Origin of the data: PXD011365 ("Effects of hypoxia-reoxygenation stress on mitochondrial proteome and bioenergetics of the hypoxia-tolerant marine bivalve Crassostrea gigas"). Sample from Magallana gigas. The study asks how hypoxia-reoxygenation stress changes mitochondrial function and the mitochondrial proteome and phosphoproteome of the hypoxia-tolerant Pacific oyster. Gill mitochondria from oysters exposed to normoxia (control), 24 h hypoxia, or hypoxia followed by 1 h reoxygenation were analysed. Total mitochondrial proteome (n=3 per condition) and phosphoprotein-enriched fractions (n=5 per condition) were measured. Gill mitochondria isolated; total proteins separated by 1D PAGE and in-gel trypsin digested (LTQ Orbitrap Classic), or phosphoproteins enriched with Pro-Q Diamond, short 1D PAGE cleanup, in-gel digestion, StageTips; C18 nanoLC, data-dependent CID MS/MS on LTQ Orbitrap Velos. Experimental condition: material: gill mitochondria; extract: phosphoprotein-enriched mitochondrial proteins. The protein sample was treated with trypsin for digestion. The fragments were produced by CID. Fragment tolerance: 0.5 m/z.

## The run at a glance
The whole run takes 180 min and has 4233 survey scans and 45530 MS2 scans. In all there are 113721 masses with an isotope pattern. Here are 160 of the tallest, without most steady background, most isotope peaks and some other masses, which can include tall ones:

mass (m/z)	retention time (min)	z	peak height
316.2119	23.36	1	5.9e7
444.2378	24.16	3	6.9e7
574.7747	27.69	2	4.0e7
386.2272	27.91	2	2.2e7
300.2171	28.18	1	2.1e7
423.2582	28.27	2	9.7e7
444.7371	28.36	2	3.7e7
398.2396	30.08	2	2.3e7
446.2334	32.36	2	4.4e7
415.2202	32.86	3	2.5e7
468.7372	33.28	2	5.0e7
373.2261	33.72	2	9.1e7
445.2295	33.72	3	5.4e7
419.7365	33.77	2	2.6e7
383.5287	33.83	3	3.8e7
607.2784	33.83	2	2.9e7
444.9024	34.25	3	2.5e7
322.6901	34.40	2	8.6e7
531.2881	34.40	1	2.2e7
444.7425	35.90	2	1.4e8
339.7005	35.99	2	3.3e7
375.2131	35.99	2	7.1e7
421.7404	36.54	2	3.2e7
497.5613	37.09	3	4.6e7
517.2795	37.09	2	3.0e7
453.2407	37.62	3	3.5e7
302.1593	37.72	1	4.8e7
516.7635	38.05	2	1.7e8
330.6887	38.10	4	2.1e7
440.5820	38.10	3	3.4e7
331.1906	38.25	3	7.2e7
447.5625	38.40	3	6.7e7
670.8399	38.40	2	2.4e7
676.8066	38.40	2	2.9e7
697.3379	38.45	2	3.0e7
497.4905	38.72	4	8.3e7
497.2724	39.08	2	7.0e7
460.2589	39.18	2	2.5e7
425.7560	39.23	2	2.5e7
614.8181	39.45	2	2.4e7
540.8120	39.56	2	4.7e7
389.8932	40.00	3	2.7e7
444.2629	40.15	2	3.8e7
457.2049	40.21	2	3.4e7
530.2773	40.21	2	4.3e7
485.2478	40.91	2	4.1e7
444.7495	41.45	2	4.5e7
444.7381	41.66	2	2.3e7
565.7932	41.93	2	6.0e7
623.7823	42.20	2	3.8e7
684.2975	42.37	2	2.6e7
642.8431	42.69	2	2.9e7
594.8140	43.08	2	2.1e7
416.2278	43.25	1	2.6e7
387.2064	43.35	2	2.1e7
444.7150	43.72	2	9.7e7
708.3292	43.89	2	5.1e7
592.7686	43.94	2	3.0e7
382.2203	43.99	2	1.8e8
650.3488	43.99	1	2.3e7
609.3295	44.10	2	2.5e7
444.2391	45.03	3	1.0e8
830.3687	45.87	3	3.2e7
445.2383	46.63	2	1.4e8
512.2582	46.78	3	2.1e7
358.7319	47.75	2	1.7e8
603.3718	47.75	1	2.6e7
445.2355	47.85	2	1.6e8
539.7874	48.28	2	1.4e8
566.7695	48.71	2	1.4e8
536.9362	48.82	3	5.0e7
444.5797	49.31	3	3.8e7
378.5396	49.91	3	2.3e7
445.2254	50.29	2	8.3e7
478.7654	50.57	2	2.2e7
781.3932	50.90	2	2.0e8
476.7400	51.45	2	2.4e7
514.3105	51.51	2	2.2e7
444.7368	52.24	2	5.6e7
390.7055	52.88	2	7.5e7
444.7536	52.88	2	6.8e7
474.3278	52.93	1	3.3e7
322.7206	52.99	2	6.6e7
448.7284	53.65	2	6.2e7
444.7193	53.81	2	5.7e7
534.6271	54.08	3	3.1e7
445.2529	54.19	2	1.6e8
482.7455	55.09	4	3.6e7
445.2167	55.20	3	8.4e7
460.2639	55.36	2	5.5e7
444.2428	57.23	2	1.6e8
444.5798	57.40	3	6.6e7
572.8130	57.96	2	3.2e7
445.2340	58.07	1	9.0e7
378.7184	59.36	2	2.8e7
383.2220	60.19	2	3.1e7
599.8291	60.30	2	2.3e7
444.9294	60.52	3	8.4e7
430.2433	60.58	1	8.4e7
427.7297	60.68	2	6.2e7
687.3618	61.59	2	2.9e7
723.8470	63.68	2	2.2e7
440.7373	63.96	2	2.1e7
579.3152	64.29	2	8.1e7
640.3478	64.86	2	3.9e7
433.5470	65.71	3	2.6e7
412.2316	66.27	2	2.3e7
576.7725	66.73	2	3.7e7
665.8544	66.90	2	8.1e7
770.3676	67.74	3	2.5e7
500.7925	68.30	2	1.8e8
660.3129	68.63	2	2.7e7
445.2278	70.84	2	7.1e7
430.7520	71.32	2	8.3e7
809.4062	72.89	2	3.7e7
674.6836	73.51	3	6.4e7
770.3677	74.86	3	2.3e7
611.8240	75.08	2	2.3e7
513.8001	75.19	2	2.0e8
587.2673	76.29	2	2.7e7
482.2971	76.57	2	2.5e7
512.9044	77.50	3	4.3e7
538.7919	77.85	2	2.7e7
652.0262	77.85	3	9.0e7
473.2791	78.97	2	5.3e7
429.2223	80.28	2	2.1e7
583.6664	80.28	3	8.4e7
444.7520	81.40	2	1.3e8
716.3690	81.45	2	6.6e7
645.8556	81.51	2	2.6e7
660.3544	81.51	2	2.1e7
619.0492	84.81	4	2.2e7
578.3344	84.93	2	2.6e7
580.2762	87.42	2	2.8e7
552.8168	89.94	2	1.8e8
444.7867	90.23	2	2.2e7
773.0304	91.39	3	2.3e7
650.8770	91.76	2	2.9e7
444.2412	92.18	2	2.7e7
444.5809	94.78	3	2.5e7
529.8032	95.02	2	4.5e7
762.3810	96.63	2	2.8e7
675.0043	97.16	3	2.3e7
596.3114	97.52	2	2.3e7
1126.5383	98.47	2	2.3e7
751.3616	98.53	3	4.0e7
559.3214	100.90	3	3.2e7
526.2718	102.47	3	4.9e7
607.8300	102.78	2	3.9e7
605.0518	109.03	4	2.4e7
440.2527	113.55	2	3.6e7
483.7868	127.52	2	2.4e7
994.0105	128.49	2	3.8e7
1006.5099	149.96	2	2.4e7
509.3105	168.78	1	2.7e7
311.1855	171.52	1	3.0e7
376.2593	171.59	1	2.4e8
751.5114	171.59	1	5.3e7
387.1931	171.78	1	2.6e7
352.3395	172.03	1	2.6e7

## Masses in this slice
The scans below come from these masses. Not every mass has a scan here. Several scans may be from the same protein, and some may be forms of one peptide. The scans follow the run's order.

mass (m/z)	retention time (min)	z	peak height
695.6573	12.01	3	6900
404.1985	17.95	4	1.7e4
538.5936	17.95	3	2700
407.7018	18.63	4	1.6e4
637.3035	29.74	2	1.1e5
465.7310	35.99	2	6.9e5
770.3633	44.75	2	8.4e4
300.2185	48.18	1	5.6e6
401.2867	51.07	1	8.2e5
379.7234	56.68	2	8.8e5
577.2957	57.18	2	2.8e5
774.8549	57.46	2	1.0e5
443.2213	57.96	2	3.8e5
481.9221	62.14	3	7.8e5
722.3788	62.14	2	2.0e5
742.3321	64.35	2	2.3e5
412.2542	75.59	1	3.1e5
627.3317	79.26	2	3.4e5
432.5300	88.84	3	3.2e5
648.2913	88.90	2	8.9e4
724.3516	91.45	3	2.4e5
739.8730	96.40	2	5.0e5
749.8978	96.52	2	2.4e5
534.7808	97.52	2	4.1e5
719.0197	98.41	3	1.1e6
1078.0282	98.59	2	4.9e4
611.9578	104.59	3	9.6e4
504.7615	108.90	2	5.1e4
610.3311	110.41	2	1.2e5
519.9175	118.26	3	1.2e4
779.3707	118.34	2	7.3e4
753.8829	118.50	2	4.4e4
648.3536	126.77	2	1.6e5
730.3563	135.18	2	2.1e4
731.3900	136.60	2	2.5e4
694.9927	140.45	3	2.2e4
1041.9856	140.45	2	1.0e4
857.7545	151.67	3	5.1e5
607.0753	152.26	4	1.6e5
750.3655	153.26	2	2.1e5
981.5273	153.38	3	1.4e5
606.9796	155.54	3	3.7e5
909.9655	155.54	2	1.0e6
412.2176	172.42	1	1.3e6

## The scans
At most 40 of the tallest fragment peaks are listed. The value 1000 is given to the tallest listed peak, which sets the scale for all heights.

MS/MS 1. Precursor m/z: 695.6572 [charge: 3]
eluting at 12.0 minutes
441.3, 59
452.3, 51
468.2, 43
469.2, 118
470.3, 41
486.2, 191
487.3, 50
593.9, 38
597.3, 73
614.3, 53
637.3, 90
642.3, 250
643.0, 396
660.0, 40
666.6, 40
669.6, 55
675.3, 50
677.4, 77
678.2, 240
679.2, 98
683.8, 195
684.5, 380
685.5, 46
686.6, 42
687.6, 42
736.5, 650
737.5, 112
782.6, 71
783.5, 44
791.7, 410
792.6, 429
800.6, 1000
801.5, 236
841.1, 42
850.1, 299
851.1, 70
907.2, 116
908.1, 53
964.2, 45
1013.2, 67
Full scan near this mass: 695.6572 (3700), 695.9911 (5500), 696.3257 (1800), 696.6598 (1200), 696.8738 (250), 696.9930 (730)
Top hit: ASNNVQSTPNSENHVGNSTK
Conf.: 0.90
Runners-up: -
From: FERM domain-containing protein (A0A8W8HWX9, Magallana gigas)
Peaks accounted for: 800.6: y(15)++ | 736.5: y(14)++ | 850.1: y(16)++ | 642.3: y(12)++ | 683.8: y(13)-H2O++ | 486.2: b(5) | 469.2: b(5)-NH3 | 907.2: y(17)++ | 637.3: y(18)-H2O+++ or y(18)-NH3+++ | 597.3: b(6)-NH3 | 614.3: b(6) | 487.3: b(5) isotope | 964.2: y(18)++ | 468.2: b(5)-H2O | 470.3: b(5)-NH3 isotope | 593.9: y(11)++

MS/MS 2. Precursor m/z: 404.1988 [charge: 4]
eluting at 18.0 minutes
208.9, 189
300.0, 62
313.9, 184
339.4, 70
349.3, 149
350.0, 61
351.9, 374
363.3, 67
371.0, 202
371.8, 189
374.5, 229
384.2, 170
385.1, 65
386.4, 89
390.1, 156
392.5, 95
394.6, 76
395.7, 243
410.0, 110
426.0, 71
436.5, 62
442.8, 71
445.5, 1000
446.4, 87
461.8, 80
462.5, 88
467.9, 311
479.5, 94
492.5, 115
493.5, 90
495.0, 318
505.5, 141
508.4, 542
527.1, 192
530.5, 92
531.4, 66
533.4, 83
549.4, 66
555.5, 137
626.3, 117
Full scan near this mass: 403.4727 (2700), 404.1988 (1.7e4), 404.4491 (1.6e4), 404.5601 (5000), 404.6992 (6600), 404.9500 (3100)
Top hit: C(+57.02)QHEAVAASEDIKR
Conf.: 0.99
Runners-up: -
From: FERM domain-containing protein (A0A8W8HWX9, Magallana gigas)
Peaks accounted for: 445.5: y(8)++ | 495.0: y(9)++ | 208.9: y(3)++ | 626.3: b(5) | 410.0: y(7)++ | 530.5: y(10)++ | 533.4: b(10)-H2O++ | 442.8: y(12)+++ | 426.0: b(3) | 363.3: b(6)++

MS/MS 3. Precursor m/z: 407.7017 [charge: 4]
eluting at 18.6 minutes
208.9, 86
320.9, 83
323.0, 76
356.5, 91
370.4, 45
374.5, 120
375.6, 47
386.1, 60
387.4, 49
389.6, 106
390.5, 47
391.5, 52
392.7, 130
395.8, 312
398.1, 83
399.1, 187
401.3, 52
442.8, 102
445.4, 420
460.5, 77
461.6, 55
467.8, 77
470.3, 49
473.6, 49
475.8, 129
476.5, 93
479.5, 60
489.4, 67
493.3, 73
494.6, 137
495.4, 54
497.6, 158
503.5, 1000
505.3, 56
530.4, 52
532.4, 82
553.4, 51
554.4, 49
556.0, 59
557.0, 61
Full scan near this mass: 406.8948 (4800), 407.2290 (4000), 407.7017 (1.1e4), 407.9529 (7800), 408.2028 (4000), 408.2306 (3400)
Top hit: C(+71.04)QHEAVAASEDIKR
Conf.: 0.35
Runners-up: -
From: FERM domain-containing protein (A0A8W8HWX9, Magallana gigas), if the peptide is right
Peaks accounted for: 445.4: y(8)++ | 494.6: y(9)++ | 475.8: b(9)-H2O++ | 374.5: y(6)++ | 442.8: y(12)+++ | 208.9: y(3)++ | 320.9: b(5)++ | 530.4: y(10)++

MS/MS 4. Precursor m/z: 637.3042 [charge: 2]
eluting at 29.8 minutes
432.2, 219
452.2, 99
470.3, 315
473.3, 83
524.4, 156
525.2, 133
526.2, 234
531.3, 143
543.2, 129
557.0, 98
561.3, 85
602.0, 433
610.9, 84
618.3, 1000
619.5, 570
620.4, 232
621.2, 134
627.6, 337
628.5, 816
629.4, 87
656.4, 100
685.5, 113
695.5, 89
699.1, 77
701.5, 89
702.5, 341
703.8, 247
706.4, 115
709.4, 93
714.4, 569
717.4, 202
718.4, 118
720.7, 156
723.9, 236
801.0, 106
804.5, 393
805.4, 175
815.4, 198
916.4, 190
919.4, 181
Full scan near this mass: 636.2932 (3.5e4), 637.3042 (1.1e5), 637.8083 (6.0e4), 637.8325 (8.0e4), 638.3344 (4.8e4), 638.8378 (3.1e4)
Top hit: (-17.03)-QDKDSVSVQER
Conf.: 0.99
Runners-up: -
From: Threonine synthase-like 1 (A0A8W8M1H5, Magallana gigas)
Peaks accounted for: 618.3: y(5) | 628.5: precursor-H2O++ | 804.5: y(7) | 470.3: b(4) | 432.2: y(3) | 717.4: y(6) | 919.4: y(8) | 805.4: y(7) isotope | 524.4: y(9)++ | 531.3: y(4) | 718.4: y(6) isotope | 656.4: b(6) | 452.2: b(4)-H2O

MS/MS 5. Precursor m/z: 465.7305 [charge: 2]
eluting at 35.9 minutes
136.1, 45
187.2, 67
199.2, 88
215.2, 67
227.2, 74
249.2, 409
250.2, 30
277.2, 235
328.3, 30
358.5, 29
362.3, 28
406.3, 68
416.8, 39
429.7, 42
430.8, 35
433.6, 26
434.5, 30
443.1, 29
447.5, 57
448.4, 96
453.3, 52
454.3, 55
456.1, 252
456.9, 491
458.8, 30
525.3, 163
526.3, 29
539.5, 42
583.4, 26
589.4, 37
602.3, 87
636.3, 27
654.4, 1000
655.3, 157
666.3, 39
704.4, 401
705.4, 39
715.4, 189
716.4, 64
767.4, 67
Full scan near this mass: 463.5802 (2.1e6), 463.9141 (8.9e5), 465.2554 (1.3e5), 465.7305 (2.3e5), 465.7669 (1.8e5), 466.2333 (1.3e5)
Top hit: YLEYTNK
Conf.: 0.95
Runners-up: -
From: Deoxynucleoside kinase domain-containing protein (A0A8W8MEW5, Magallana gigas)
Peaks accounted for: 654.4: y(5) | 456.9: precursor-H2O++ | 249.2: a(2) | 277.2: b(2) | 525.3: y(4) | 655.3: y(5) isotope | 406.3: b(3) | 526.3: y(4) isotope | 362.3: y(3) | 636.3: y(5)-H2O

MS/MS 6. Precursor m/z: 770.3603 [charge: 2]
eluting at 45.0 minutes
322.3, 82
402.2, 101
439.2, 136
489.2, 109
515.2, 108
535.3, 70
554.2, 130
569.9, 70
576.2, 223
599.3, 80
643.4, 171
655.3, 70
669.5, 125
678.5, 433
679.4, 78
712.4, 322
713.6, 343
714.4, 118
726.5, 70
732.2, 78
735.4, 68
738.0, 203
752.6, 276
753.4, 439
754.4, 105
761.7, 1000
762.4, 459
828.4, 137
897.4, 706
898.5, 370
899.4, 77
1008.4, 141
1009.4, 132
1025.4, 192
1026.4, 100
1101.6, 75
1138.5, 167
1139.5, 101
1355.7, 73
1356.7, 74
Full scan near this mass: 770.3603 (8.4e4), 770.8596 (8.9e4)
Top hit: IAGC(+57.02)LQGQGTDYEK
Conf.: 0.99
Runners-up: -
From: Rho GTPase-activating protein 17 (CGI_10027308, K1RNK8, Magallana gigas)
Peaks accounted for: 761.7: precursor-H2O++ | 897.4: y(8) | 678.5: y(12)++ | 898.5: y(8) isotope | 713.6: y(13)++ | 712.4: y(6) | 1025.4: y(9) | 643.4: b(6) | 1138.5: y(10) | 1008.4: y(9)-NH3 | 828.4: b(8) | 439.2: y(3) | 554.2: y(4) | 669.5: y(12)-H2O++ | 515.2: b(5) | 1139.5: y(10) isotope | 402.2: b(4) | 1026.4: y(9) isotope | 1101.6: b(11) | 1356.7: y(12) isotope | 1355.7: y(12) | 569.9: y(10)++ | 655.3: y(5)

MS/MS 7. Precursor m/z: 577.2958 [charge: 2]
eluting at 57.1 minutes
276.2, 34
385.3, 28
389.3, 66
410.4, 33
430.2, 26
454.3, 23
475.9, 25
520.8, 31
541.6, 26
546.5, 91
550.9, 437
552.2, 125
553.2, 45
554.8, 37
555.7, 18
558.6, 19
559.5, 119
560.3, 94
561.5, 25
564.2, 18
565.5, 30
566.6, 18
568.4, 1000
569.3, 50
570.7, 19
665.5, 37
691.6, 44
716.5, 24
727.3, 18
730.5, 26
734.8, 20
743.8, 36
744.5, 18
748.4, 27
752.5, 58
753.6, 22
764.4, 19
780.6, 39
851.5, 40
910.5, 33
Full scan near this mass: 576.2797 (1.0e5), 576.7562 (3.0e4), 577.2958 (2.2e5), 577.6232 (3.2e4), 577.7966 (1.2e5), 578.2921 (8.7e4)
Top hit: QDGTSLYITR
Conf.: 0.99
Runners-up: -
From: Probable arginine--tRNA ligase, mitochondrial (A0A8W8KAB3, Magallana gigas)
Peaks accounted for: 568.4: precursor-H2O++ | 552.2: y(4) | 389.3: y(3) | 752.5: y(6) | 553.2: y(4) isotope | 665.5: y(5) | 276.2: y(2) | 910.5: y(8) | 385.3: b(4)-NH3 | 748.4: b(7)-NH3 | 753.6: y(6) isotope

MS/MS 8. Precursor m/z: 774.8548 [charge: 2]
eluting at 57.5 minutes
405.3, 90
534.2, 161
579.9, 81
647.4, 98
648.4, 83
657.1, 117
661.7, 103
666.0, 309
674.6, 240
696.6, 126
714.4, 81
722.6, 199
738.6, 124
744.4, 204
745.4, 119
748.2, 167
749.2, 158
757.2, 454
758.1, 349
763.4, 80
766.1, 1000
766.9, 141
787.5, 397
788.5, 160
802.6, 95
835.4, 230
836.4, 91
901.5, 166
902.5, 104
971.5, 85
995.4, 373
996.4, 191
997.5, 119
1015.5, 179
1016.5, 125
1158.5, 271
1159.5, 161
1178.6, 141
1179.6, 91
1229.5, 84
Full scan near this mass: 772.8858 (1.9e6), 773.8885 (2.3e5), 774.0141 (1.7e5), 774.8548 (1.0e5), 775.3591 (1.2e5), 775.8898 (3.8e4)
Top hit: FATAYC(+57.02)STIEGNSK
Conf.: 0.99
Runners-up: -
From: dynamin GTPase (CGI_10003697, K1QY12, Magallana gigas)
Peaks accounted for: 766.1: precursor-H2O++ | 995.4: y(9) | 666.0: y(12)++ | 1158.5: y(10) | 835.4: y(8) | 996.4: y(9) isotope | 1015.5: b(9) | 748.2: y(7) | 1159.5: y(10) isotope | 534.2: y(5) | 1016.5: b(9) isotope | 647.4: y(6) | 836.4: y(8) isotope | 405.3: y(4) | 1229.5: y(11) | 714.4: b(6) | 579.9: y(10)++

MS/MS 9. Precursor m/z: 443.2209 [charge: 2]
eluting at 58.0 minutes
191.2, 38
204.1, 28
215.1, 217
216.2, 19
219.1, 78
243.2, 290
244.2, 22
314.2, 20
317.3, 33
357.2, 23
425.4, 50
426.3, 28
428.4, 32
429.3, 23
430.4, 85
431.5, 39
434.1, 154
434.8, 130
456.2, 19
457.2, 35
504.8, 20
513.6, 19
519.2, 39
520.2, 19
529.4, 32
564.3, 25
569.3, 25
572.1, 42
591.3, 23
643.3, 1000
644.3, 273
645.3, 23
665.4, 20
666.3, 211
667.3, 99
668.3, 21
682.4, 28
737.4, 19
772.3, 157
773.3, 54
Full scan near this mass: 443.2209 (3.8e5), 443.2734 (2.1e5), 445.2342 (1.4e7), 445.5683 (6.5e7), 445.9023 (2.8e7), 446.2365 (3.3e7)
Top hit: IEADFYK
Conf.: 0.95
Runners-up: -
From: Nucleosome assembly protein 1-like 4 (CGI_10003086, K1QKW8, Magallana gigas)
Peaks accounted for: 643.3: y(5) | 243.2: b(2) | 644.3: y(5) isotope | 215.1: a(2) | 772.3: y(6) | 434.1: precursor-H2O++ | 773.3: y(6) isotope | 457.2: y(3) | 314.2: b(3)

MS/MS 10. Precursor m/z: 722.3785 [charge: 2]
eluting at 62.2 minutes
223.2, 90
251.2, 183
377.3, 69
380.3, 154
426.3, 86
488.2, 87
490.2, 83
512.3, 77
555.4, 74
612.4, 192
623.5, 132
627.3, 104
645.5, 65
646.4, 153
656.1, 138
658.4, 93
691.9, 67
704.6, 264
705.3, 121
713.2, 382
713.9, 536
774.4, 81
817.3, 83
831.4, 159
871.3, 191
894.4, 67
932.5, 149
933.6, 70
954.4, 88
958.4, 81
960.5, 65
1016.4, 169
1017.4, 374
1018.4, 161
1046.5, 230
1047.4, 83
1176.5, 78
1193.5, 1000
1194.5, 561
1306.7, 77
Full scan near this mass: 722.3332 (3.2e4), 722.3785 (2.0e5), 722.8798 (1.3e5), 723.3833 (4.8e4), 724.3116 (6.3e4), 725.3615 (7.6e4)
Top hit: HIFNTGQGVIMAR
Conf.: 0.99
Runners-up: -
From: Deoxynucleoside kinase domain-containing protein (A0A8W8MEW5, Magallana gigas)
Peaks accounted for: 1193.5: y(11) | 1194.5: y(11) isotope | 713.2: precursor-H2O++ | 1046.5: y(10) | 251.2: b(2) | 831.4: y(8) | 380.3: b(3)-H2O | 646.4: y(6) | 932.5: y(9) | 223.2: a(2) | 954.4: b(9) | 1047.4: y(10) isotope | 490.2: y(4) | 774.4: y(7) | 1176.5: y(11)-NH3 | 1306.7: y(12) | 512.3: b(4) | 933.6: y(9) isotope | 377.3: y(3)

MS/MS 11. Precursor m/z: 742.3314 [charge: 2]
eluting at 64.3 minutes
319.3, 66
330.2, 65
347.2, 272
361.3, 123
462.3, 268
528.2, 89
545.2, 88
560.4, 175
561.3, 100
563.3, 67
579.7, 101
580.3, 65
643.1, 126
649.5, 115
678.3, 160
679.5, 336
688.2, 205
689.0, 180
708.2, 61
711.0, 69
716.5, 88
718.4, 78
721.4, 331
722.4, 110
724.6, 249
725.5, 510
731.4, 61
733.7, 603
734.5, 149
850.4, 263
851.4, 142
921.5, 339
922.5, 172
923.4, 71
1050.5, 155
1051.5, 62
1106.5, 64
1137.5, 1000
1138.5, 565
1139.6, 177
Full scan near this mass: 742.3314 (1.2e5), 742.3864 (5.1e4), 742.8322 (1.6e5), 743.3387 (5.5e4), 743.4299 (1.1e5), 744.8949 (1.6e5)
Top hit: WC(+57.02)SEAEC(+57.02)VTTIK
Conf.: 0.99
Runners-up: -
From: Threonine synthase-like 1 (A0A8W8M1H5, Magallana gigas)
Peaks accounted for: 1137.5: y(10) | 733.7: precursor-H2O++ | 1138.5: y(10) isotope | 921.5: y(8) | 721.4: y(6) | 347.2: b(2) | 462.3: y(4) | 850.4: y(7) | 560.4: y(10)-H2O++ | 922.5: y(8) isotope | 1050.5: y(9) | 851.4: y(7) isotope | 361.3: y(3) or y(6)++ | 649.5: y(11)++ | 722.4: y(6) isotope | 545.2: b(4)-H2O | 923.4: b(7) | 563.3: b(4) | 319.3: a(2) | 330.2: b(2)-NH3 | 1106.5: b(9)-NH3 | 1051.5: y(9) isotope

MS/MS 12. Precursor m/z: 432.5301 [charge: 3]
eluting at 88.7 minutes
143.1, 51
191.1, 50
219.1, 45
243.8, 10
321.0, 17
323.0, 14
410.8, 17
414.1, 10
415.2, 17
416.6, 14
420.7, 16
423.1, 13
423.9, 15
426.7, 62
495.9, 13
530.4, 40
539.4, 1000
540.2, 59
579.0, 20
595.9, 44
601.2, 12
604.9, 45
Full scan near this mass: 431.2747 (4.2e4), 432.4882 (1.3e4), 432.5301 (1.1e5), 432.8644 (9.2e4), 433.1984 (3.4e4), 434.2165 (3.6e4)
Top hit: SMSELFDMAHK
Conf.: 0.99
Runners-up: -
From: Threonine synthase-like 1 (A0A8W8M1H5, Magallana gigas)
Peaks accounted for: 539.4: y(9)++ | 426.7: precursor-H2O+++ | 191.1: a(2) | 604.9: y(10)++ | 219.1: b(2) | 595.9: y(10)-H2O++

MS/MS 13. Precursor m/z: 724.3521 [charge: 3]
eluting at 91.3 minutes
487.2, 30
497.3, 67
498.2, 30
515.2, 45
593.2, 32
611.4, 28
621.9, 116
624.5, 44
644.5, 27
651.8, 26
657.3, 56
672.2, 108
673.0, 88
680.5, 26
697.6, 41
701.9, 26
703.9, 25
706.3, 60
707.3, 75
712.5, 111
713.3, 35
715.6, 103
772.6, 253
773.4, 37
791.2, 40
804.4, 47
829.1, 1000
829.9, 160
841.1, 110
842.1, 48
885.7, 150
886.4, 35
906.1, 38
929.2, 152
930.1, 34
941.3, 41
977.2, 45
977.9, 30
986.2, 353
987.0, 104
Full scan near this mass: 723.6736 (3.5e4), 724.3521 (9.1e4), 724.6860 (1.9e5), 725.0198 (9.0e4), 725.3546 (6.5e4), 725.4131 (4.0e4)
Top hit: AENSIISLTGSNPLHDEAM(+15.99)R
Conf.: 0.90
Runners-up: -
From: Threonine synthase-like 1 (A0A8W8M1H5, Magallana gigas)
Peaks accounted for: 829.1: y(15)++ | 986.2: y(18)++ | 772.6: y(14)++ | 929.2: b(9) or y(17)++ | 885.7: y(16)++ | 621.9: y(11)++ | 672.2: y(12)++ | 515.2: b(5) | 593.2: y(10)++

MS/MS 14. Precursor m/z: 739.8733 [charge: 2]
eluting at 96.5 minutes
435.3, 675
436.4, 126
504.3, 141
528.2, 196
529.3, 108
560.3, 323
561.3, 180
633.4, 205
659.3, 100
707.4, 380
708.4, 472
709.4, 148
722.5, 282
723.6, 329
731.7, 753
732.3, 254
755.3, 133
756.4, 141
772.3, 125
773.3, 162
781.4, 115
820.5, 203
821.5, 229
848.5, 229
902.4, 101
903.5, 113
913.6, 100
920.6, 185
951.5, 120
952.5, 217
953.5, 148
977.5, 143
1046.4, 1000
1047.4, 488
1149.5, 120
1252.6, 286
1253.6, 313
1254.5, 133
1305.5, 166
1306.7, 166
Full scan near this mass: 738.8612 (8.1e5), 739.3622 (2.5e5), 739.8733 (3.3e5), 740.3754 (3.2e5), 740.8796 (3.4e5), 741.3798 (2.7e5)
Top hit: NIDNAMLFTQGVR
Conf.: 0.90
Runners-up: -
From: Omega-crystallin (CGI_10026868, K1R266, Magallana gigas)
Peaks accounted for: 731.7: precursor-NH3++ | 707.4: y(6) | 560.3: y(5) | 820.5: y(7) | 528.2: b(5) | 755.3: b(7)-NH3 | 772.3: b(7) | 951.5: y(8) | 902.4: b(8)-NH3 | 659.3: b(6)

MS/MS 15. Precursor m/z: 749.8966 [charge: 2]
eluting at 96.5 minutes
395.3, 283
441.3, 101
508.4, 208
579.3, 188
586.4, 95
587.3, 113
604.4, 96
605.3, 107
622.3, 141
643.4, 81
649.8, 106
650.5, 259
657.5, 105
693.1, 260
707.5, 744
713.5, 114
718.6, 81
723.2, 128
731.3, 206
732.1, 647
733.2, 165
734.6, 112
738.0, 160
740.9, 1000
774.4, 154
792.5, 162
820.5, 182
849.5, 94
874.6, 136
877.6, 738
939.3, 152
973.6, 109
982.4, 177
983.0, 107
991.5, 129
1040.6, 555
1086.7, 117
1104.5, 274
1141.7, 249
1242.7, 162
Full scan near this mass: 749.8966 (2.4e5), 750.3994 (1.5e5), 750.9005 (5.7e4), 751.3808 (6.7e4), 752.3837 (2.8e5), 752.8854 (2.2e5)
Top hit: ANATTYGLGAAIFTK
Conf.: 0.99
Runners-up: -
From: Omega-crystallin (CGI_10026868, K1R266, Magallana gigas)
Peaks accounted for: 740.9: precursor-H2O++ | 707.5: y(7) | 877.6: y(9) | 1040.6: y(10) | 395.3: y(3) | 1104.5: b(12) | 650.5: y(6) | 1141.7: y(11) | 508.4: y(4) | 579.3: y(5) | 820.5: y(8) | 792.5: b(8) | 1242.7: y(12) | 774.4: b(8)-H2O | 622.3: b(6) | 991.5: b(11) | 1086.7: b(12)-H2O | 605.3: b(6)-NH3 | 657.5: y(13)++ | 441.3: b(5)-H2O | 604.4: b(6)-H2O | 849.5: b(9)

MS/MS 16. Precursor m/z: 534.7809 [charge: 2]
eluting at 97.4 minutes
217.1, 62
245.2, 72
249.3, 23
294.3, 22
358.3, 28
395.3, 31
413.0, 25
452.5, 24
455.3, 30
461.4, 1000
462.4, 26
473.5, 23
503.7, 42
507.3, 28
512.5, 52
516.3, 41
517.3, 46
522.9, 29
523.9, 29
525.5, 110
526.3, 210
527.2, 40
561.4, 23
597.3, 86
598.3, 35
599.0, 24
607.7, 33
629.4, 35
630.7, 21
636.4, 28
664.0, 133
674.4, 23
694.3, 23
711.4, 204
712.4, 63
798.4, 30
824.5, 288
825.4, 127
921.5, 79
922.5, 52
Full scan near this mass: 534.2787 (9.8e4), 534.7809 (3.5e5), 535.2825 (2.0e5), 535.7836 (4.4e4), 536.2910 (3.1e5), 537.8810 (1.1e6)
Top hit: not identified

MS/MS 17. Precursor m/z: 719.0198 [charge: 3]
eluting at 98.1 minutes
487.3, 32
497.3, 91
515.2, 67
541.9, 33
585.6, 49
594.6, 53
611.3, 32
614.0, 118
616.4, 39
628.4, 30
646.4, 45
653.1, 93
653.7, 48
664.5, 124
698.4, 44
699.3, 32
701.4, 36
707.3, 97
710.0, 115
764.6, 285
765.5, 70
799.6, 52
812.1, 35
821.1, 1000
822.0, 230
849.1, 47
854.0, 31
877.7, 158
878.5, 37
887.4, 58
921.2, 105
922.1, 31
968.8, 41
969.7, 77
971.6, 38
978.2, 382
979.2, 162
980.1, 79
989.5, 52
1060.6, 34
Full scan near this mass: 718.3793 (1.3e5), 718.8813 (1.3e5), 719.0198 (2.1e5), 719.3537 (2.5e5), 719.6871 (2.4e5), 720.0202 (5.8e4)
Relative to scan 13, this peptide measures about 16.00 Da lighter. Shared peaks include that scan's b(5). Moved by the same mass, divided by the ion's charge: scan 13's y(11)++ to 614.0, y(12)++ to 664.5, y(14)++ to 764.6, y(15)++ to 821.1, y(16)++ to 877.7.
Top hit: AENSIISLTGSNPLHDEAMR
Conf.: 0.99
Runners-up: -
From: Threonine synthase-like 1 (A0A8W8M1H5, Magallana gigas)
Peaks accounted for: 821.1: y(15)++ | 978.2: y(18)++ | 764.6: y(14)++ | 877.7: y(16)++ | 664.5: y(12)++ | 614.0: y(11)++ | 921.2: y(17)++ | 497.3: b(5)-H2O | 515.2: b(5) | 698.4: b(7)-NH3 | 611.3: b(6)-NH3 | 628.4: b(6)

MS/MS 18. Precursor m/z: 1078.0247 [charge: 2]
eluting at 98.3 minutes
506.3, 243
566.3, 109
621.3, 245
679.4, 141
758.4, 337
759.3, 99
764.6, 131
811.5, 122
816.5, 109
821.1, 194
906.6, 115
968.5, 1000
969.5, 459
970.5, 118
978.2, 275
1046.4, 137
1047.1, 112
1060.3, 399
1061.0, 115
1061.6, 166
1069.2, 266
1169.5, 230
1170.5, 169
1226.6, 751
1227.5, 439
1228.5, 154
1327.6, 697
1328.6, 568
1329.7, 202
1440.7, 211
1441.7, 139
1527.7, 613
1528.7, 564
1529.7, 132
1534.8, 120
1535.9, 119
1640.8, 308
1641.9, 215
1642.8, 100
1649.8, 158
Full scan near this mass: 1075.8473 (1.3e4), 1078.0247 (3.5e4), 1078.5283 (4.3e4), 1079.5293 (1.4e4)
Same neutral mass as scan 17, at another charge and at about the same time. Shared peaks include that scan's y(14)++, y(15)++ and y(18)++.
Top hit: AENSIISLTGSNPLHDEAMR
Conf.: 0.99
Runners-up: -
From: Threonine synthase-like 1 (A0A8W8M1H5, Magallana gigas)
Peaks accounted for: 968.5: y(8) | 1226.6: y(11) | 1327.6: y(12) | 1527.7: y(14) | 1328.6: y(12) isotope | 1528.7: y(14) isotope | 969.5: y(8) isotope | 1227.5: y(11) isotope | 758.4: y(6) | 1640.8: y(15) | 978.2: y(18)++ | 1069.2: precursor-H2O++ | 621.3: y(5) | 506.3: y(4) | 1169.5: y(10) | 1641.9: y(15) isotope | 1440.7: y(13) | 821.1: y(15)++ | 1170.5: y(10) isotope | 1649.8: b(16) | 1441.7: y(13) isotope | 764.6: y(14)++ | 811.5: b(8)-NH3 | 1534.8: b(15) | 1535.9: b(15) isotope | 759.3: y(6) isotope

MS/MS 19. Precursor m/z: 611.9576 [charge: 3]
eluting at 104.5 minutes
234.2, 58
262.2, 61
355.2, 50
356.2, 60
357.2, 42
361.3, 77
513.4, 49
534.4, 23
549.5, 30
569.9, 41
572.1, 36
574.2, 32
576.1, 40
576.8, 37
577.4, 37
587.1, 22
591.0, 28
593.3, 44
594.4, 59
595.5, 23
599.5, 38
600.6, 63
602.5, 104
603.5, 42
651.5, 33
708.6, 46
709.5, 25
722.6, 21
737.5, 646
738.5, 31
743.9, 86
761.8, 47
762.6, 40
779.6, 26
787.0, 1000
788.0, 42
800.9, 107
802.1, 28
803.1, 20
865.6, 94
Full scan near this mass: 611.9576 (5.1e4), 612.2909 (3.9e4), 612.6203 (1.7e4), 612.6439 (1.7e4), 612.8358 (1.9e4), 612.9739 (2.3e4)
Top hit: NFVGDYIGMEDHPALR
Conf.: 0.99
Runners-up: -
From: Myosin-Ie (CGI_10023160, K1QZI3, Magallana gigas)
Peaks accounted for: 787.0: y(14)++ | 737.5: y(13)++ | 361.3: b(3) | 262.2: b(2) | 234.2: a(2) | 513.4: y(9)++ | 593.3: y(5) | 569.9: y(10)++ | 651.5: y(11)++

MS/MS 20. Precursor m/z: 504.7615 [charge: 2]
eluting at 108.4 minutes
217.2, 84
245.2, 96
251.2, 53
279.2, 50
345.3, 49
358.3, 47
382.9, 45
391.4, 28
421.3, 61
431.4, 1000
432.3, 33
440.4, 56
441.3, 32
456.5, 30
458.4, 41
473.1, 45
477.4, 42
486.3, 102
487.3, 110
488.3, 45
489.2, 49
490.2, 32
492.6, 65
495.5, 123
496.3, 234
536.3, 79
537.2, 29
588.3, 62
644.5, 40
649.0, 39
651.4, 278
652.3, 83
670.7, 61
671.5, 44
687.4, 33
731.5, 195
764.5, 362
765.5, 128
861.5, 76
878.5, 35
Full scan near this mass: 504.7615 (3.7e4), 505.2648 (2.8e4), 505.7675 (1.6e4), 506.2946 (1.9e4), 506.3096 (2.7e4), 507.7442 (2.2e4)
Top hit: FPIDDVFR
Conf.: 0.99
Runners-up: -
From: CRAL-TRIO domain-containing protein (A0A8W8NC40, Magallana gigas)
Peaks accounted for: 431.4: y(7)++ | 764.5: y(6) | 651.4: y(5) | 765.5: y(6) isotope | 245.2: b(2) | 217.2: a(2) | 652.3: y(5) isotope | 536.3: y(4) | 861.5: y(7) | 588.3: b(5) | 421.3: y(3) | 358.3: b(3) | 382.9: y(6)++ | 687.4: b(6) | 537.2: y(4) isotope

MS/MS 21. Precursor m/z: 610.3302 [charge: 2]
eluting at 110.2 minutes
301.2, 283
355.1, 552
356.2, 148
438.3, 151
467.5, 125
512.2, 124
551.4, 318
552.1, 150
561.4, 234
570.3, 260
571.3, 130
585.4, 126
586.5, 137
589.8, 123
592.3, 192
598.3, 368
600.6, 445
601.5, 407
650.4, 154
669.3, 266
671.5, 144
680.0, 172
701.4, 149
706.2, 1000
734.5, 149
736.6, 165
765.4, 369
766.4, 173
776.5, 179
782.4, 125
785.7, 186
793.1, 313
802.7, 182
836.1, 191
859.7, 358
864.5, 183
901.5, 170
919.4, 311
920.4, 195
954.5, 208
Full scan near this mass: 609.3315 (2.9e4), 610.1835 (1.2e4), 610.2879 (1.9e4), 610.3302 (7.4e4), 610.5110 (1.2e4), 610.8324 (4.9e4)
Top hit: (-17.03)-QMIVDVLHPGK
Conf.: 0.99
Runners-up: -
From: 40S ribosomal protein S24 (CGI_10001493, K1PUV4, Magallana gigas)
Peaks accounted for: 765.4: y(7) | 551.4: y(5) | 919.4: b(8) | 301.2: y(3) | 669.3: b(6) | 570.3: b(5) | 920.4: b(8) isotope | 864.5: y(8) | 766.4: y(7) isotope | 901.5: b(8)-H2O | 650.4: y(6) | 438.3: y(4) or b(4)-NH3 | 356.2: b(3) | 571.3: b(5) isotope | 782.4: b(7)

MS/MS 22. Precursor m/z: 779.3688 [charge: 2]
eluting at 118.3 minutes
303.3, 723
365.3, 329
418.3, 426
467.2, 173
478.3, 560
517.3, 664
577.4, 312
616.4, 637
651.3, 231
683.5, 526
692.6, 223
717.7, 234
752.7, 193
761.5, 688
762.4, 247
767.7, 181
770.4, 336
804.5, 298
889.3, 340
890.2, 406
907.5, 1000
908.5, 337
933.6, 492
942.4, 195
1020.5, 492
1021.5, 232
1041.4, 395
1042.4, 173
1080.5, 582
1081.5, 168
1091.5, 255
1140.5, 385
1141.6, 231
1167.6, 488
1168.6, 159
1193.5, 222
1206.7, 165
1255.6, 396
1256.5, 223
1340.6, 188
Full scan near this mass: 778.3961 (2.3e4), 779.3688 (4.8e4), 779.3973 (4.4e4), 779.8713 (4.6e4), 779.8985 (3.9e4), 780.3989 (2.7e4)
Top hit: YGMDALQYVVDQR
Conf.: 0.99
Runners-up: -
From: Probable arginine--tRNA ligase, mitochondrial (A0A8W8KAB3, Magallana gigas)
Peaks accounted for: 907.5: y(7) | 303.3: y(2) | 517.3: y(4) | 616.4: y(5) | 1020.5: y(8) | 418.3: y(3) | 1255.6: b(11) | 1041.4: b(9) | 1140.5: b(10) | 908.5: y(7) isotope | 770.4: precursor-H2O++ | 1091.5: y(9) | 1021.5: y(8) isotope | 651.3: b(6) | 1141.6: b(10) isotope | 1256.5: b(11) isotope | 942.4: b(8) | 467.2: b(4) | 1042.4: b(9) isotope | 1206.7: y(10)

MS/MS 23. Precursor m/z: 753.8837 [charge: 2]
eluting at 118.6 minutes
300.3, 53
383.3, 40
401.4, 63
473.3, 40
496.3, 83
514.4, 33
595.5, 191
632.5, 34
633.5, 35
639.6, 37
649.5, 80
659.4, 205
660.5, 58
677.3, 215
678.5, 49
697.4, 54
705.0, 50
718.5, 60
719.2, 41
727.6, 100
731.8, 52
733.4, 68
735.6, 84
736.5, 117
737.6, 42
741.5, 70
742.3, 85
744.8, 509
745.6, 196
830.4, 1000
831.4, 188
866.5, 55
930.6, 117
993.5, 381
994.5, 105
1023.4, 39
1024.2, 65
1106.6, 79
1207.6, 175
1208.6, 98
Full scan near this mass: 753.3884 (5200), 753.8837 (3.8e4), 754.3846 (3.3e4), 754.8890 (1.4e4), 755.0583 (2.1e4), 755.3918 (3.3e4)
Top hit: LWTLYPNLEDSR
Conf.: 0.99
Runners-up: -
From: Glycosyltransferase 2-like domain-containing protein (A0A8W8NTU8, Magallana gigas)
Peaks accounted for: 830.4: y(7) | 744.8: precursor-H2O++ | 993.5: y(8) | 677.3: b(5) | 659.4: b(5)-H2O | 595.5: y(10)-H2O++ | 831.4: y(7) isotope | 1207.6: y(10) | 994.5: y(8) isotope | 1208.6: y(10) isotope | 496.3: b(4)-H2O | 649.5: a(5) | 1106.6: y(9) | 733.4: y(6) | 401.4: b(3) | 660.5: b(5)-H2O isotope | 697.4: y(11)++ | 300.3: b(2) | 678.5: b(5) isotope | 383.3: b(3)-H2O | 514.4: b(4)

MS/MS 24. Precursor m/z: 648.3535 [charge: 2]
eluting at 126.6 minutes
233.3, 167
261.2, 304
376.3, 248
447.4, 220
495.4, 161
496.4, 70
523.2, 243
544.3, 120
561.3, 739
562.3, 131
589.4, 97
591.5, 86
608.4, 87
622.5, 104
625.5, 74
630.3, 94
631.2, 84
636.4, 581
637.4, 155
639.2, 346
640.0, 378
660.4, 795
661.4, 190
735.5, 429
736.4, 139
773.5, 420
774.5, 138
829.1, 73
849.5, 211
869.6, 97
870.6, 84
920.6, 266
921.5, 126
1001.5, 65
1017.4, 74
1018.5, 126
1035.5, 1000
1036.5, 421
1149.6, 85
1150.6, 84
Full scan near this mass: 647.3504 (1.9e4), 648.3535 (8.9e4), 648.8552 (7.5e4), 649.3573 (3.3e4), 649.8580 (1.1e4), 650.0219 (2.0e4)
Top hit: IFDFLVNSVNK
Conf.: 0.99
Runners-up: -
From: Myosin-Ie (CGI_10023160, K1QZI3, Magallana gigas)
Peaks accounted for: 1035.5: y(9) | 660.4: y(6) | 561.3: y(5) | 636.4: b(5) | 735.5: b(6) | 1036.5: y(9) isotope | 773.5: y(7) | 639.2: precursor-H2O++ | 261.2: y(2) or b(2) | 920.6: y(8) | 376.3: b(3) | 523.2: b(4) | 447.4: y(4) | 849.5: b(7) | 661.4: y(6) isotope | 233.3: a(2) | 495.4: a(4) | 637.4: b(5) isotope | 736.4: b(6) isotope | 774.5: y(7) isotope | 562.3: y(5) isotope | 921.5: y(8) isotope | 1018.5: y(9)-NH3 or b(9)-NH3 | 544.3: y(5)-NH3 | 608.4: a(5) | 1149.6: b(10)

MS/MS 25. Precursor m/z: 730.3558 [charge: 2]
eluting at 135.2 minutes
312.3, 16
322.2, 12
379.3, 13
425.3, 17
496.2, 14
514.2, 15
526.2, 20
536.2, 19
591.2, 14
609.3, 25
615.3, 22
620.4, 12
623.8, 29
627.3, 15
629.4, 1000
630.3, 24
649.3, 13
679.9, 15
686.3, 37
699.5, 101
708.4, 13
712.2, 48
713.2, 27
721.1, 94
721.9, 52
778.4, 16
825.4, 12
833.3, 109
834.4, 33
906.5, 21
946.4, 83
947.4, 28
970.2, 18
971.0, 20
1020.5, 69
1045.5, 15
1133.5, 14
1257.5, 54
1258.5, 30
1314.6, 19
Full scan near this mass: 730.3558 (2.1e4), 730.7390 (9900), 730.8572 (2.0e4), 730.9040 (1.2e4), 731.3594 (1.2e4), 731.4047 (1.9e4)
Top hit: TTPDVIFC(+57.02)FGFR
Conf.: 0.99
Runners-up: -
From: 40S ribosomal protein S24 (CGI_10001493, K1PUV4, Magallana gigas)
Peaks accounted for: 629.4: y(10)++ | 833.3: y(6) | 721.1: precursor-H2O++ | 946.4: y(7) | 686.3: y(5) | 834.4: y(6) isotope | 947.4: y(7) isotope | 609.3: b(6)-H2O | 906.5: a(8) | 526.2: y(4) | 627.3: b(6) | 496.2: b(5)-H2O

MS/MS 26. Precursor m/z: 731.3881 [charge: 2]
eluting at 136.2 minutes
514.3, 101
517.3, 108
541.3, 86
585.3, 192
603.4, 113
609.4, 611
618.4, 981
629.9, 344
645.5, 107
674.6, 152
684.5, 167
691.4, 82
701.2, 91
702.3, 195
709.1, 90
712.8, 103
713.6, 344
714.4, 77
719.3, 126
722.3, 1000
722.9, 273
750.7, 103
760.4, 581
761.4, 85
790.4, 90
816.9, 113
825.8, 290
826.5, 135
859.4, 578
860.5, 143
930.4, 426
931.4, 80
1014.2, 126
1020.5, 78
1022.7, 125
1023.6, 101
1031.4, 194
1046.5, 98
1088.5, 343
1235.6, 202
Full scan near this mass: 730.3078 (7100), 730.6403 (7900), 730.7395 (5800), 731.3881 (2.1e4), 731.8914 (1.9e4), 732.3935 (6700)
Top hit: LLFGTAVDQTLFH
Conf.: 0.99
Runners-up: -
From: Proteasome assembly chaperone 2 (A0A8W8JTL1, Magallana gigas)
Peaks accounted for: 722.3: precursor-H2O++ | 618.4: y(11)++ | 609.4: y(11)-H2O++ | 760.4: y(6) | 859.4: y(7) | 930.4: y(8) | 1088.5: y(10) | 1235.6: y(11) | 702.3: b(7) | 1031.4: y(9) | 585.3: b(6)-H2O | 684.5: b(7)-H2O | 860.5: y(7) isotope | 603.4: b(6) | 517.3: y(4) | 514.3: b(5)-H2O | 1046.5: b(10) | 761.4: y(6) isotope | 931.4: y(8) isotope

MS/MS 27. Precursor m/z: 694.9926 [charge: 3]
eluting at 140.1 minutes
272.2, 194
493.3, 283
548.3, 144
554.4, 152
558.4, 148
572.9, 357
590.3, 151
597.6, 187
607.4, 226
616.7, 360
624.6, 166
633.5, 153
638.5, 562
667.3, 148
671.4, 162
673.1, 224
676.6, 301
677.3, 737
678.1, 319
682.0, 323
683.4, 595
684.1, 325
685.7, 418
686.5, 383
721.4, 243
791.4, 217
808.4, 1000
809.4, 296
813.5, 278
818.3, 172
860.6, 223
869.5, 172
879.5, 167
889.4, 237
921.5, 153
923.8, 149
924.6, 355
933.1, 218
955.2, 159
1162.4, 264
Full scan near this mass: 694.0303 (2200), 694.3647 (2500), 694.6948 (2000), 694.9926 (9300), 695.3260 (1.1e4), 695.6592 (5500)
Top hit: AFQDQDLASWLSNNGNFR
Conf.: 0.99
Runners-up: -
From: Threonine synthase-like 1 (A0A8W8M1H5, Magallana gigas)
Peaks accounted for: 808.4: y(7) | 677.3: a(6) | 638.5: b(11)++ | 572.9: b(10)-H2O++ | 682.0: b(12)++ | 809.4: y(7) isotope | 493.3: y(4) | 1162.4: b(10) | 721.4: y(6) | 889.4: b(8) | 607.4: y(5) | 673.1: b(12)-H2O++ | 933.1: y(16)++ | 791.4: y(7)-NH3 | 597.6: y(10)++ | 818.3: b(7) | 624.6: y(11)-H2O++ | 955.2: b(17)++ | 633.5: y(11)++ | 921.5: y(8) | 554.4: y(9)++ | 590.3: b(5)

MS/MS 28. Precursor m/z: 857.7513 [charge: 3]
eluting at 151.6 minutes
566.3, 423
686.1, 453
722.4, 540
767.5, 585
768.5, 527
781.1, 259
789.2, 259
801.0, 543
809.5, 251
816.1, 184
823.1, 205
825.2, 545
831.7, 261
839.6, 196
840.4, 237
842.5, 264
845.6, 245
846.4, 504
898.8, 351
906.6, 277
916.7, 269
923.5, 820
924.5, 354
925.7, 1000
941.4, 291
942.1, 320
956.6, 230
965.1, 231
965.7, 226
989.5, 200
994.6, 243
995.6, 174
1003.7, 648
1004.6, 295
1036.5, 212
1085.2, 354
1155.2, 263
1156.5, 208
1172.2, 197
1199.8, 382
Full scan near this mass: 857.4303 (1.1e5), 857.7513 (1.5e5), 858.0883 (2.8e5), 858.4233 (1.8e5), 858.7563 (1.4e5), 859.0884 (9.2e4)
Top hit: LVC(+57.02)ASNANNTLTEFINSGVYDIR
Conf.: 0.60
Runners-up: -
From: Threonine synthase-like 1 (A0A8W8M1H5, Magallana gigas), if the peptide is right
Peaks accounted for: 925.7: b(17)++ | 923.5: y(8) | 1003.7: b(19)++ | 825.2: b(15)++ | 722.4: y(6) | 686.1: b(13)-H2O++ | 566.3: y(4) | 1085.2: b(20)++ | 924.5: y(8) isotope | 916.7: b(17)-H2O++ | 809.5: y(7) | 994.6: b(19)-H2O++ | 1036.5: y(9) | 816.1: b(15)-H2O++

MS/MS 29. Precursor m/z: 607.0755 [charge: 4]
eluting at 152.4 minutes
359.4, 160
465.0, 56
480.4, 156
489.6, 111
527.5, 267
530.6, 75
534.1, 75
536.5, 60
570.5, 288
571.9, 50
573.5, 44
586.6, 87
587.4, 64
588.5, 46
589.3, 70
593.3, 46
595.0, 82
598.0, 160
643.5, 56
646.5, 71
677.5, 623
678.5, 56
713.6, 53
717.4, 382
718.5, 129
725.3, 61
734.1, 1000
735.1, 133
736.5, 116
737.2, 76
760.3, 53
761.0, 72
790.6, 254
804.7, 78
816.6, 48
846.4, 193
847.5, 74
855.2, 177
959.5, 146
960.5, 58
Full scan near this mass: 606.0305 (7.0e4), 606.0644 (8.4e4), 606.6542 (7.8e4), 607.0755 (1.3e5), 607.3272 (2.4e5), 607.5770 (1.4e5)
Top hit: KLNKPSIDIDNDILEPMWGVK
Conf.: 0.90
Runners-up: -
From: Threonine synthase-like 1 (A0A8W8M1H5, Magallana gigas)
Peaks accounted for: 734.1: b(13)++ | 677.5: b(12)++ | 717.4: y(6) | 570.5: b(15)+++ | 527.5: b(14)+++ | 790.6: b(14)++ | 846.4: y(7) | 855.2: b(15)++ | 359.4: y(6)++ | 480.4: y(8)++ | 959.5: y(8) | 718.5: y(6) isotope | 847.5: y(7) isotope | 960.5: y(8) isotope

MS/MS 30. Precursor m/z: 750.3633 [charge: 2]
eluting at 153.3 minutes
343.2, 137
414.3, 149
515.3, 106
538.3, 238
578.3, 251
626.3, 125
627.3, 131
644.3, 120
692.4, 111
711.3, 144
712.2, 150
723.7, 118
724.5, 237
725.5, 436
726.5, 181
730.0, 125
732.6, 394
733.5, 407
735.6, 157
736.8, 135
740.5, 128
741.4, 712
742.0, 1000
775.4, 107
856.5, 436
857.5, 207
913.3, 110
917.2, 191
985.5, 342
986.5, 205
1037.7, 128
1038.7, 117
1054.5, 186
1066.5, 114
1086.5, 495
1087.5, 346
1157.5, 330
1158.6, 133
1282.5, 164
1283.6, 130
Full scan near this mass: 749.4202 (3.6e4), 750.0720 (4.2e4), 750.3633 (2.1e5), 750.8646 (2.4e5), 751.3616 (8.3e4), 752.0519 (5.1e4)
Top hit: DNLATEMFNFVAK
Conf.: 0.99
Runners-up: -
From: Rho GTPase-activating protein 17 (CGI_10027308, K1RNK8, Magallana gigas)
Peaks accounted for: 741.4: precursor-H2O++ | 1086.5: y(9) | 856.5: y(7) | 725.5: y(6) | 1087.5: y(9) isotope | 985.5: y(8) | 1157.5: y(10) | 578.3: y(5) | 857.5: y(7) isotope | 986.5: y(8) isotope | 726.5: y(6) isotope | 1282.5: b(11) | 414.3: b(4) | 343.2: b(3) | 1158.6: y(10) isotope | 1283.6: b(11) isotope | 626.3: b(6)-H2O | 644.3: b(6) | 775.4: b(7) | 515.3: b(5)

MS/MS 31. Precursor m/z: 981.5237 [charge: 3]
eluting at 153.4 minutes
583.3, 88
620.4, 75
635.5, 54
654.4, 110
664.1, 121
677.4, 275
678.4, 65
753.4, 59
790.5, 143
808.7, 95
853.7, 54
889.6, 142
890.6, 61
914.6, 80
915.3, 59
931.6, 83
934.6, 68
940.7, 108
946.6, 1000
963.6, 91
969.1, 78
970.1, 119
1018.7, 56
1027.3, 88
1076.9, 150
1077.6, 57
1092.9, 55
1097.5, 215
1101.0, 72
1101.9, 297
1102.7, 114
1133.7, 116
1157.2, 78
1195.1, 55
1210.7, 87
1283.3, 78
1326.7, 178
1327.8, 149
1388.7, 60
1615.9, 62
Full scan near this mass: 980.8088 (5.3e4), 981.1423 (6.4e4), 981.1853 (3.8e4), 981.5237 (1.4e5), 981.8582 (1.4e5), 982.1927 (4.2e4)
Top hit: LQDVFNTIGSEAINLPQ(+0.98)IVVIGNQSSGK
Conf.: 0.45
Runners-up: LQDVFNTIGSEAIN(+0.98)LPQIVVIGNQSSGK (0.25); LQDVFNTIGSEAINLPQIVVIGNQSSGK with an M+1 precursor (0.10)
From: dynamin GTPase (CGI_10003697, K1QY12, Magallana gigas), if the peptide is right
Peaks accounted for under the best match: 1101.9: y(11) | 677.4: y(7) | 1326.7: b(25)++ | 1327.8: y(13) | 790.5: y(8) | 889.6: y(9) | 1133.7: b(21)++ | 1102.7: y(11) isotope | 808.7: b(15)++ | 931.6: b(8) | 914.6: b(8)-NH3 | 1283.3: b(24)++ | 620.4: y(6) | 934.6: y(18)++ | 678.4: y(7) isotope | 1615.9: b(15) | 890.6: y(9) isotope | 1388.7: b(13) | 1018.7: b(19)-H2O++

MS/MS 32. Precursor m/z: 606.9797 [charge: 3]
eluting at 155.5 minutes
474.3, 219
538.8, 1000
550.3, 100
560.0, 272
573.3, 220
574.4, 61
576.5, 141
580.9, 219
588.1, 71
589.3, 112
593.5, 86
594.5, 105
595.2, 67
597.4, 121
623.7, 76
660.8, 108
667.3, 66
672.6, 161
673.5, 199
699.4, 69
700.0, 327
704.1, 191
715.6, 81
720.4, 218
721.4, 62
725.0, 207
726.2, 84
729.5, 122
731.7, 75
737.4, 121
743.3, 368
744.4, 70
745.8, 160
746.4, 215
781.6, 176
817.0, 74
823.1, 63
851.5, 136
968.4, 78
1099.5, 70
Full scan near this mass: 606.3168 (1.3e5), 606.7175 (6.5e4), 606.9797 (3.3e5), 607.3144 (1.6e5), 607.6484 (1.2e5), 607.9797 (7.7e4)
Top hit: DAALQLMPQMFVDALR
Conf.: 0.99
Runners-up: -
From: Threonine synthase-like 1 (A0A8W8M1H5, Magallana gigas)
Peaks accounted for: 538.8: y(9)++ | 743.3: b(7) | 573.3: y(5) | 474.3: y(4) | 720.4: y(6) | 725.0: y(12)++ | 673.5: b(12)++ | 781.6: y(13)++ | 851.5: y(7) | 660.8: y(11)++ | 550.3: b(10)++ | 968.4: b(9) | 623.7: b(11)++ | 817.0: y(14)++ | 744.4: b(7) isotope | 1099.5: b(10) | 823.1: b(15)++ | 721.4: y(6) isotope | 574.4: y(5) isotope

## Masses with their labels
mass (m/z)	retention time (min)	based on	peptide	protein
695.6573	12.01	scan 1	ASNNVQSTPNSENHVGNSTK	FERM domain-containing protein (A0A8W8HWX9)
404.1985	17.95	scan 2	C(+57.02)QHEAVAASEDIKR	FERM domain-containing protein (A0A8W8HWX9)
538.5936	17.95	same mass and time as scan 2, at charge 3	C(+57.02)QHEAVAASEDIKR	FERM domain-containing protein (A0A8W8HWX9)
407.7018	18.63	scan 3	C(+71.04)QHEAVAASEDIKR (only a guess)	FERM domain-containing protein (A0A8W8HWX9), if the peptide is right
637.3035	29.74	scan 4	(-17.03)-QDKDSVSVQER	Threonine synthase-like 1 (A0A8W8M1H5)
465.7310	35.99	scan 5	YLEYTNK	Deoxynucleoside kinase domain-containing protein (A0A8W8MEW5)
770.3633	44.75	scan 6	IAGC(+57.02)LQGQGTDYEK	Rho GTPase-activating protein 17 (K1RNK8)
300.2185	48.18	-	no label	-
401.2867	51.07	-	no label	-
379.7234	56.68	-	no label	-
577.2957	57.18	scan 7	QDGTSLYITR	Probable arginine--tRNA ligase, mitochondrial (A0A8W8KAB3)
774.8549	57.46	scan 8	FATAYC(+57.02)STIEGNSK	dynamin GTPase (K1QY12)
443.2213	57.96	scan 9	IEADFYK	Nucleosome assembly protein 1-like 4 (K1QKW8)
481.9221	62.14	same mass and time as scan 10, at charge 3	HIFNTGQGVIMAR	Deoxynucleoside kinase domain-containing protein (A0A8W8MEW5)
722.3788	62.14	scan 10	HIFNTGQGVIMAR	Deoxynucleoside kinase domain-containing protein (A0A8W8MEW5)
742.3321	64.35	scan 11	WC(+57.02)SEAEC(+57.02)VTTIK	Threonine synthase-like 1 (A0A8W8M1H5)
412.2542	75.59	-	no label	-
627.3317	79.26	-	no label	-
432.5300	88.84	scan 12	SMSELFDMAHK	Threonine synthase-like 1 (A0A8W8M1H5)
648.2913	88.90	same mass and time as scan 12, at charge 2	SMSELFDMAHK	Threonine synthase-like 1 (A0A8W8M1H5)
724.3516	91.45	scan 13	AENSIISLTGSNPLHDEAM(+15.99)R	Threonine synthase-like 1 (A0A8W8M1H5)
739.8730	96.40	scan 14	NIDNAMLFTQGVR	Omega-crystallin (K1R266)
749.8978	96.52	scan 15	ANATTYGLGAAIFTK	Omega-crystallin (K1R266)
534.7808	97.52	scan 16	no label	-
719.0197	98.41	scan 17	AENSIISLTGSNPLHDEAMR	Threonine synthase-like 1 (A0A8W8M1H5)
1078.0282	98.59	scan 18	AENSIISLTGSNPLHDEAMR	Threonine synthase-like 1 (A0A8W8M1H5)
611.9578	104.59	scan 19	NFVGDYIGMEDHPALR	Myosin-Ie (K1QZI3)
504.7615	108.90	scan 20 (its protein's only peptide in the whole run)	FPIDDVFR	CRAL-TRIO domain-containing protein (A0A8W8NC40) (rests on one peptide)
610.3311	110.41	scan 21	(-17.03)-QMIVDVLHPGK	40S ribosomal protein S24 (K1PUV4)
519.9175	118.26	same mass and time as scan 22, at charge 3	YGMDALQYVVDQR	Probable arginine--tRNA ligase, mitochondrial (A0A8W8KAB3)
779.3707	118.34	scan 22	YGMDALQYVVDQR	Probable arginine--tRNA ligase, mitochondrial (A0A8W8KAB3)
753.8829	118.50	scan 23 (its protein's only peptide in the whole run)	LWTLYPNLEDSR	Glycosyltransferase 2-like domain-containing protein (A0A8W8NTU8) (rests on one peptide)
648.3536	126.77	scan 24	IFDFLVNSVNK	Myosin-Ie (K1QZI3)
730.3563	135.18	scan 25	TTPDVIFC(+57.02)FGFR	40S ribosomal protein S24 (K1PUV4)
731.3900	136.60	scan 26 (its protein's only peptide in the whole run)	LLFGTAVDQTLFH	Proteasome assembly chaperone 2 (A0A8W8JTL1) (rests on one peptide)
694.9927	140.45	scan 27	AFQDQDLASWLSNNGNFR	Threonine synthase-like 1 (A0A8W8M1H5)
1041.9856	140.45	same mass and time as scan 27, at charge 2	AFQDQDLASWLSNNGNFR	Threonine synthase-like 1 (A0A8W8M1H5)
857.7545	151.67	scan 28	LVC(+57.02)ASNANNTLTEFINSGVYDIR (uncertain)	Threonine synthase-like 1 (A0A8W8M1H5), if the peptide is right
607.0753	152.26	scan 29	KLNKPSIDIDNDILEPMWGVK	Threonine synthase-like 1 (A0A8W8M1H5)
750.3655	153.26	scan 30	DNLATEMFNFVAK	Rho GTPase-activating protein 17 (K1RNK8)
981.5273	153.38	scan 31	LQDVFNTIGSEAINLPQ(+0.98)IVVIGNQSSGK (only a guess)	dynamin GTPase (K1QY12), if the peptide is right
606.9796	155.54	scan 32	DAALQLMPQMFVDALR	Threonine synthase-like 1 (A0A8W8M1H5)
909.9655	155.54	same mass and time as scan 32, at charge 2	DAALQLMPQMFVDALR	Threonine synthase-like 1 (A0A8W8M1H5)
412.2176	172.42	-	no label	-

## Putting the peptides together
- Scans 1 and 2: 2 peptides of FERM domain-containing protein (A0A8W8HWX9, Magallana gigas). These scans cover residues 342-355 and 566-585 of its 656 residues. Scan 3 may belong here too.
- Scans 4, 11, 12, 13, 17, 18, 27, 29 and 32: 7 peptides of Threonine synthase-like 1 (A0A8W8M1H5, Magallana gigas). These scans cover residues 69-89, 115-134, 225-235, 340-355, 439-456, 610-621 and 681-691 of its 734 residues. Scan 28 may belong here too.
- Scans 5 and 10: 2 peptides of Deoxynucleoside kinase domain-containing protein (A0A8W8MEW5, Magallana gigas). These scans cover residues 173-185 and 211-217 of its 401 residues.
- Scans 6 and 30: 2 peptides of Rho GTPase-activating protein 17 (CGI_10027308, K1RNK8, Magallana gigas). These scans cover residues 42-55 and 187-199 of its 928 residues.
- Scans 7 and 22: 2 peptides of Probable arginine--tRNA ligase, mitochondrial (A0A8W8KAB3, Magallana gigas). These scans cover residues 321-330 and 342-354 of its 606 residues.
- Scans 14 and 15: 2 peptides of Omega-crystallin (CGI_10026868, K1R266, Magallana gigas). These scans cover residues 415-442 of its 572 residues.
- Scans 19 and 24: 2 peptides of Myosin-Ie (CGI_10023160, K1QZI3, Magallana gigas). These scans cover residues 377-387 and 753-768 of its 1122 residues.
- Scans 21 and 25: 2 peptides of 40S ribosomal protein S24 (CGI_10001493, K1PUV4, Magallana gigas). These scans cover residues 36-46 and 64-75 of its 185 residues.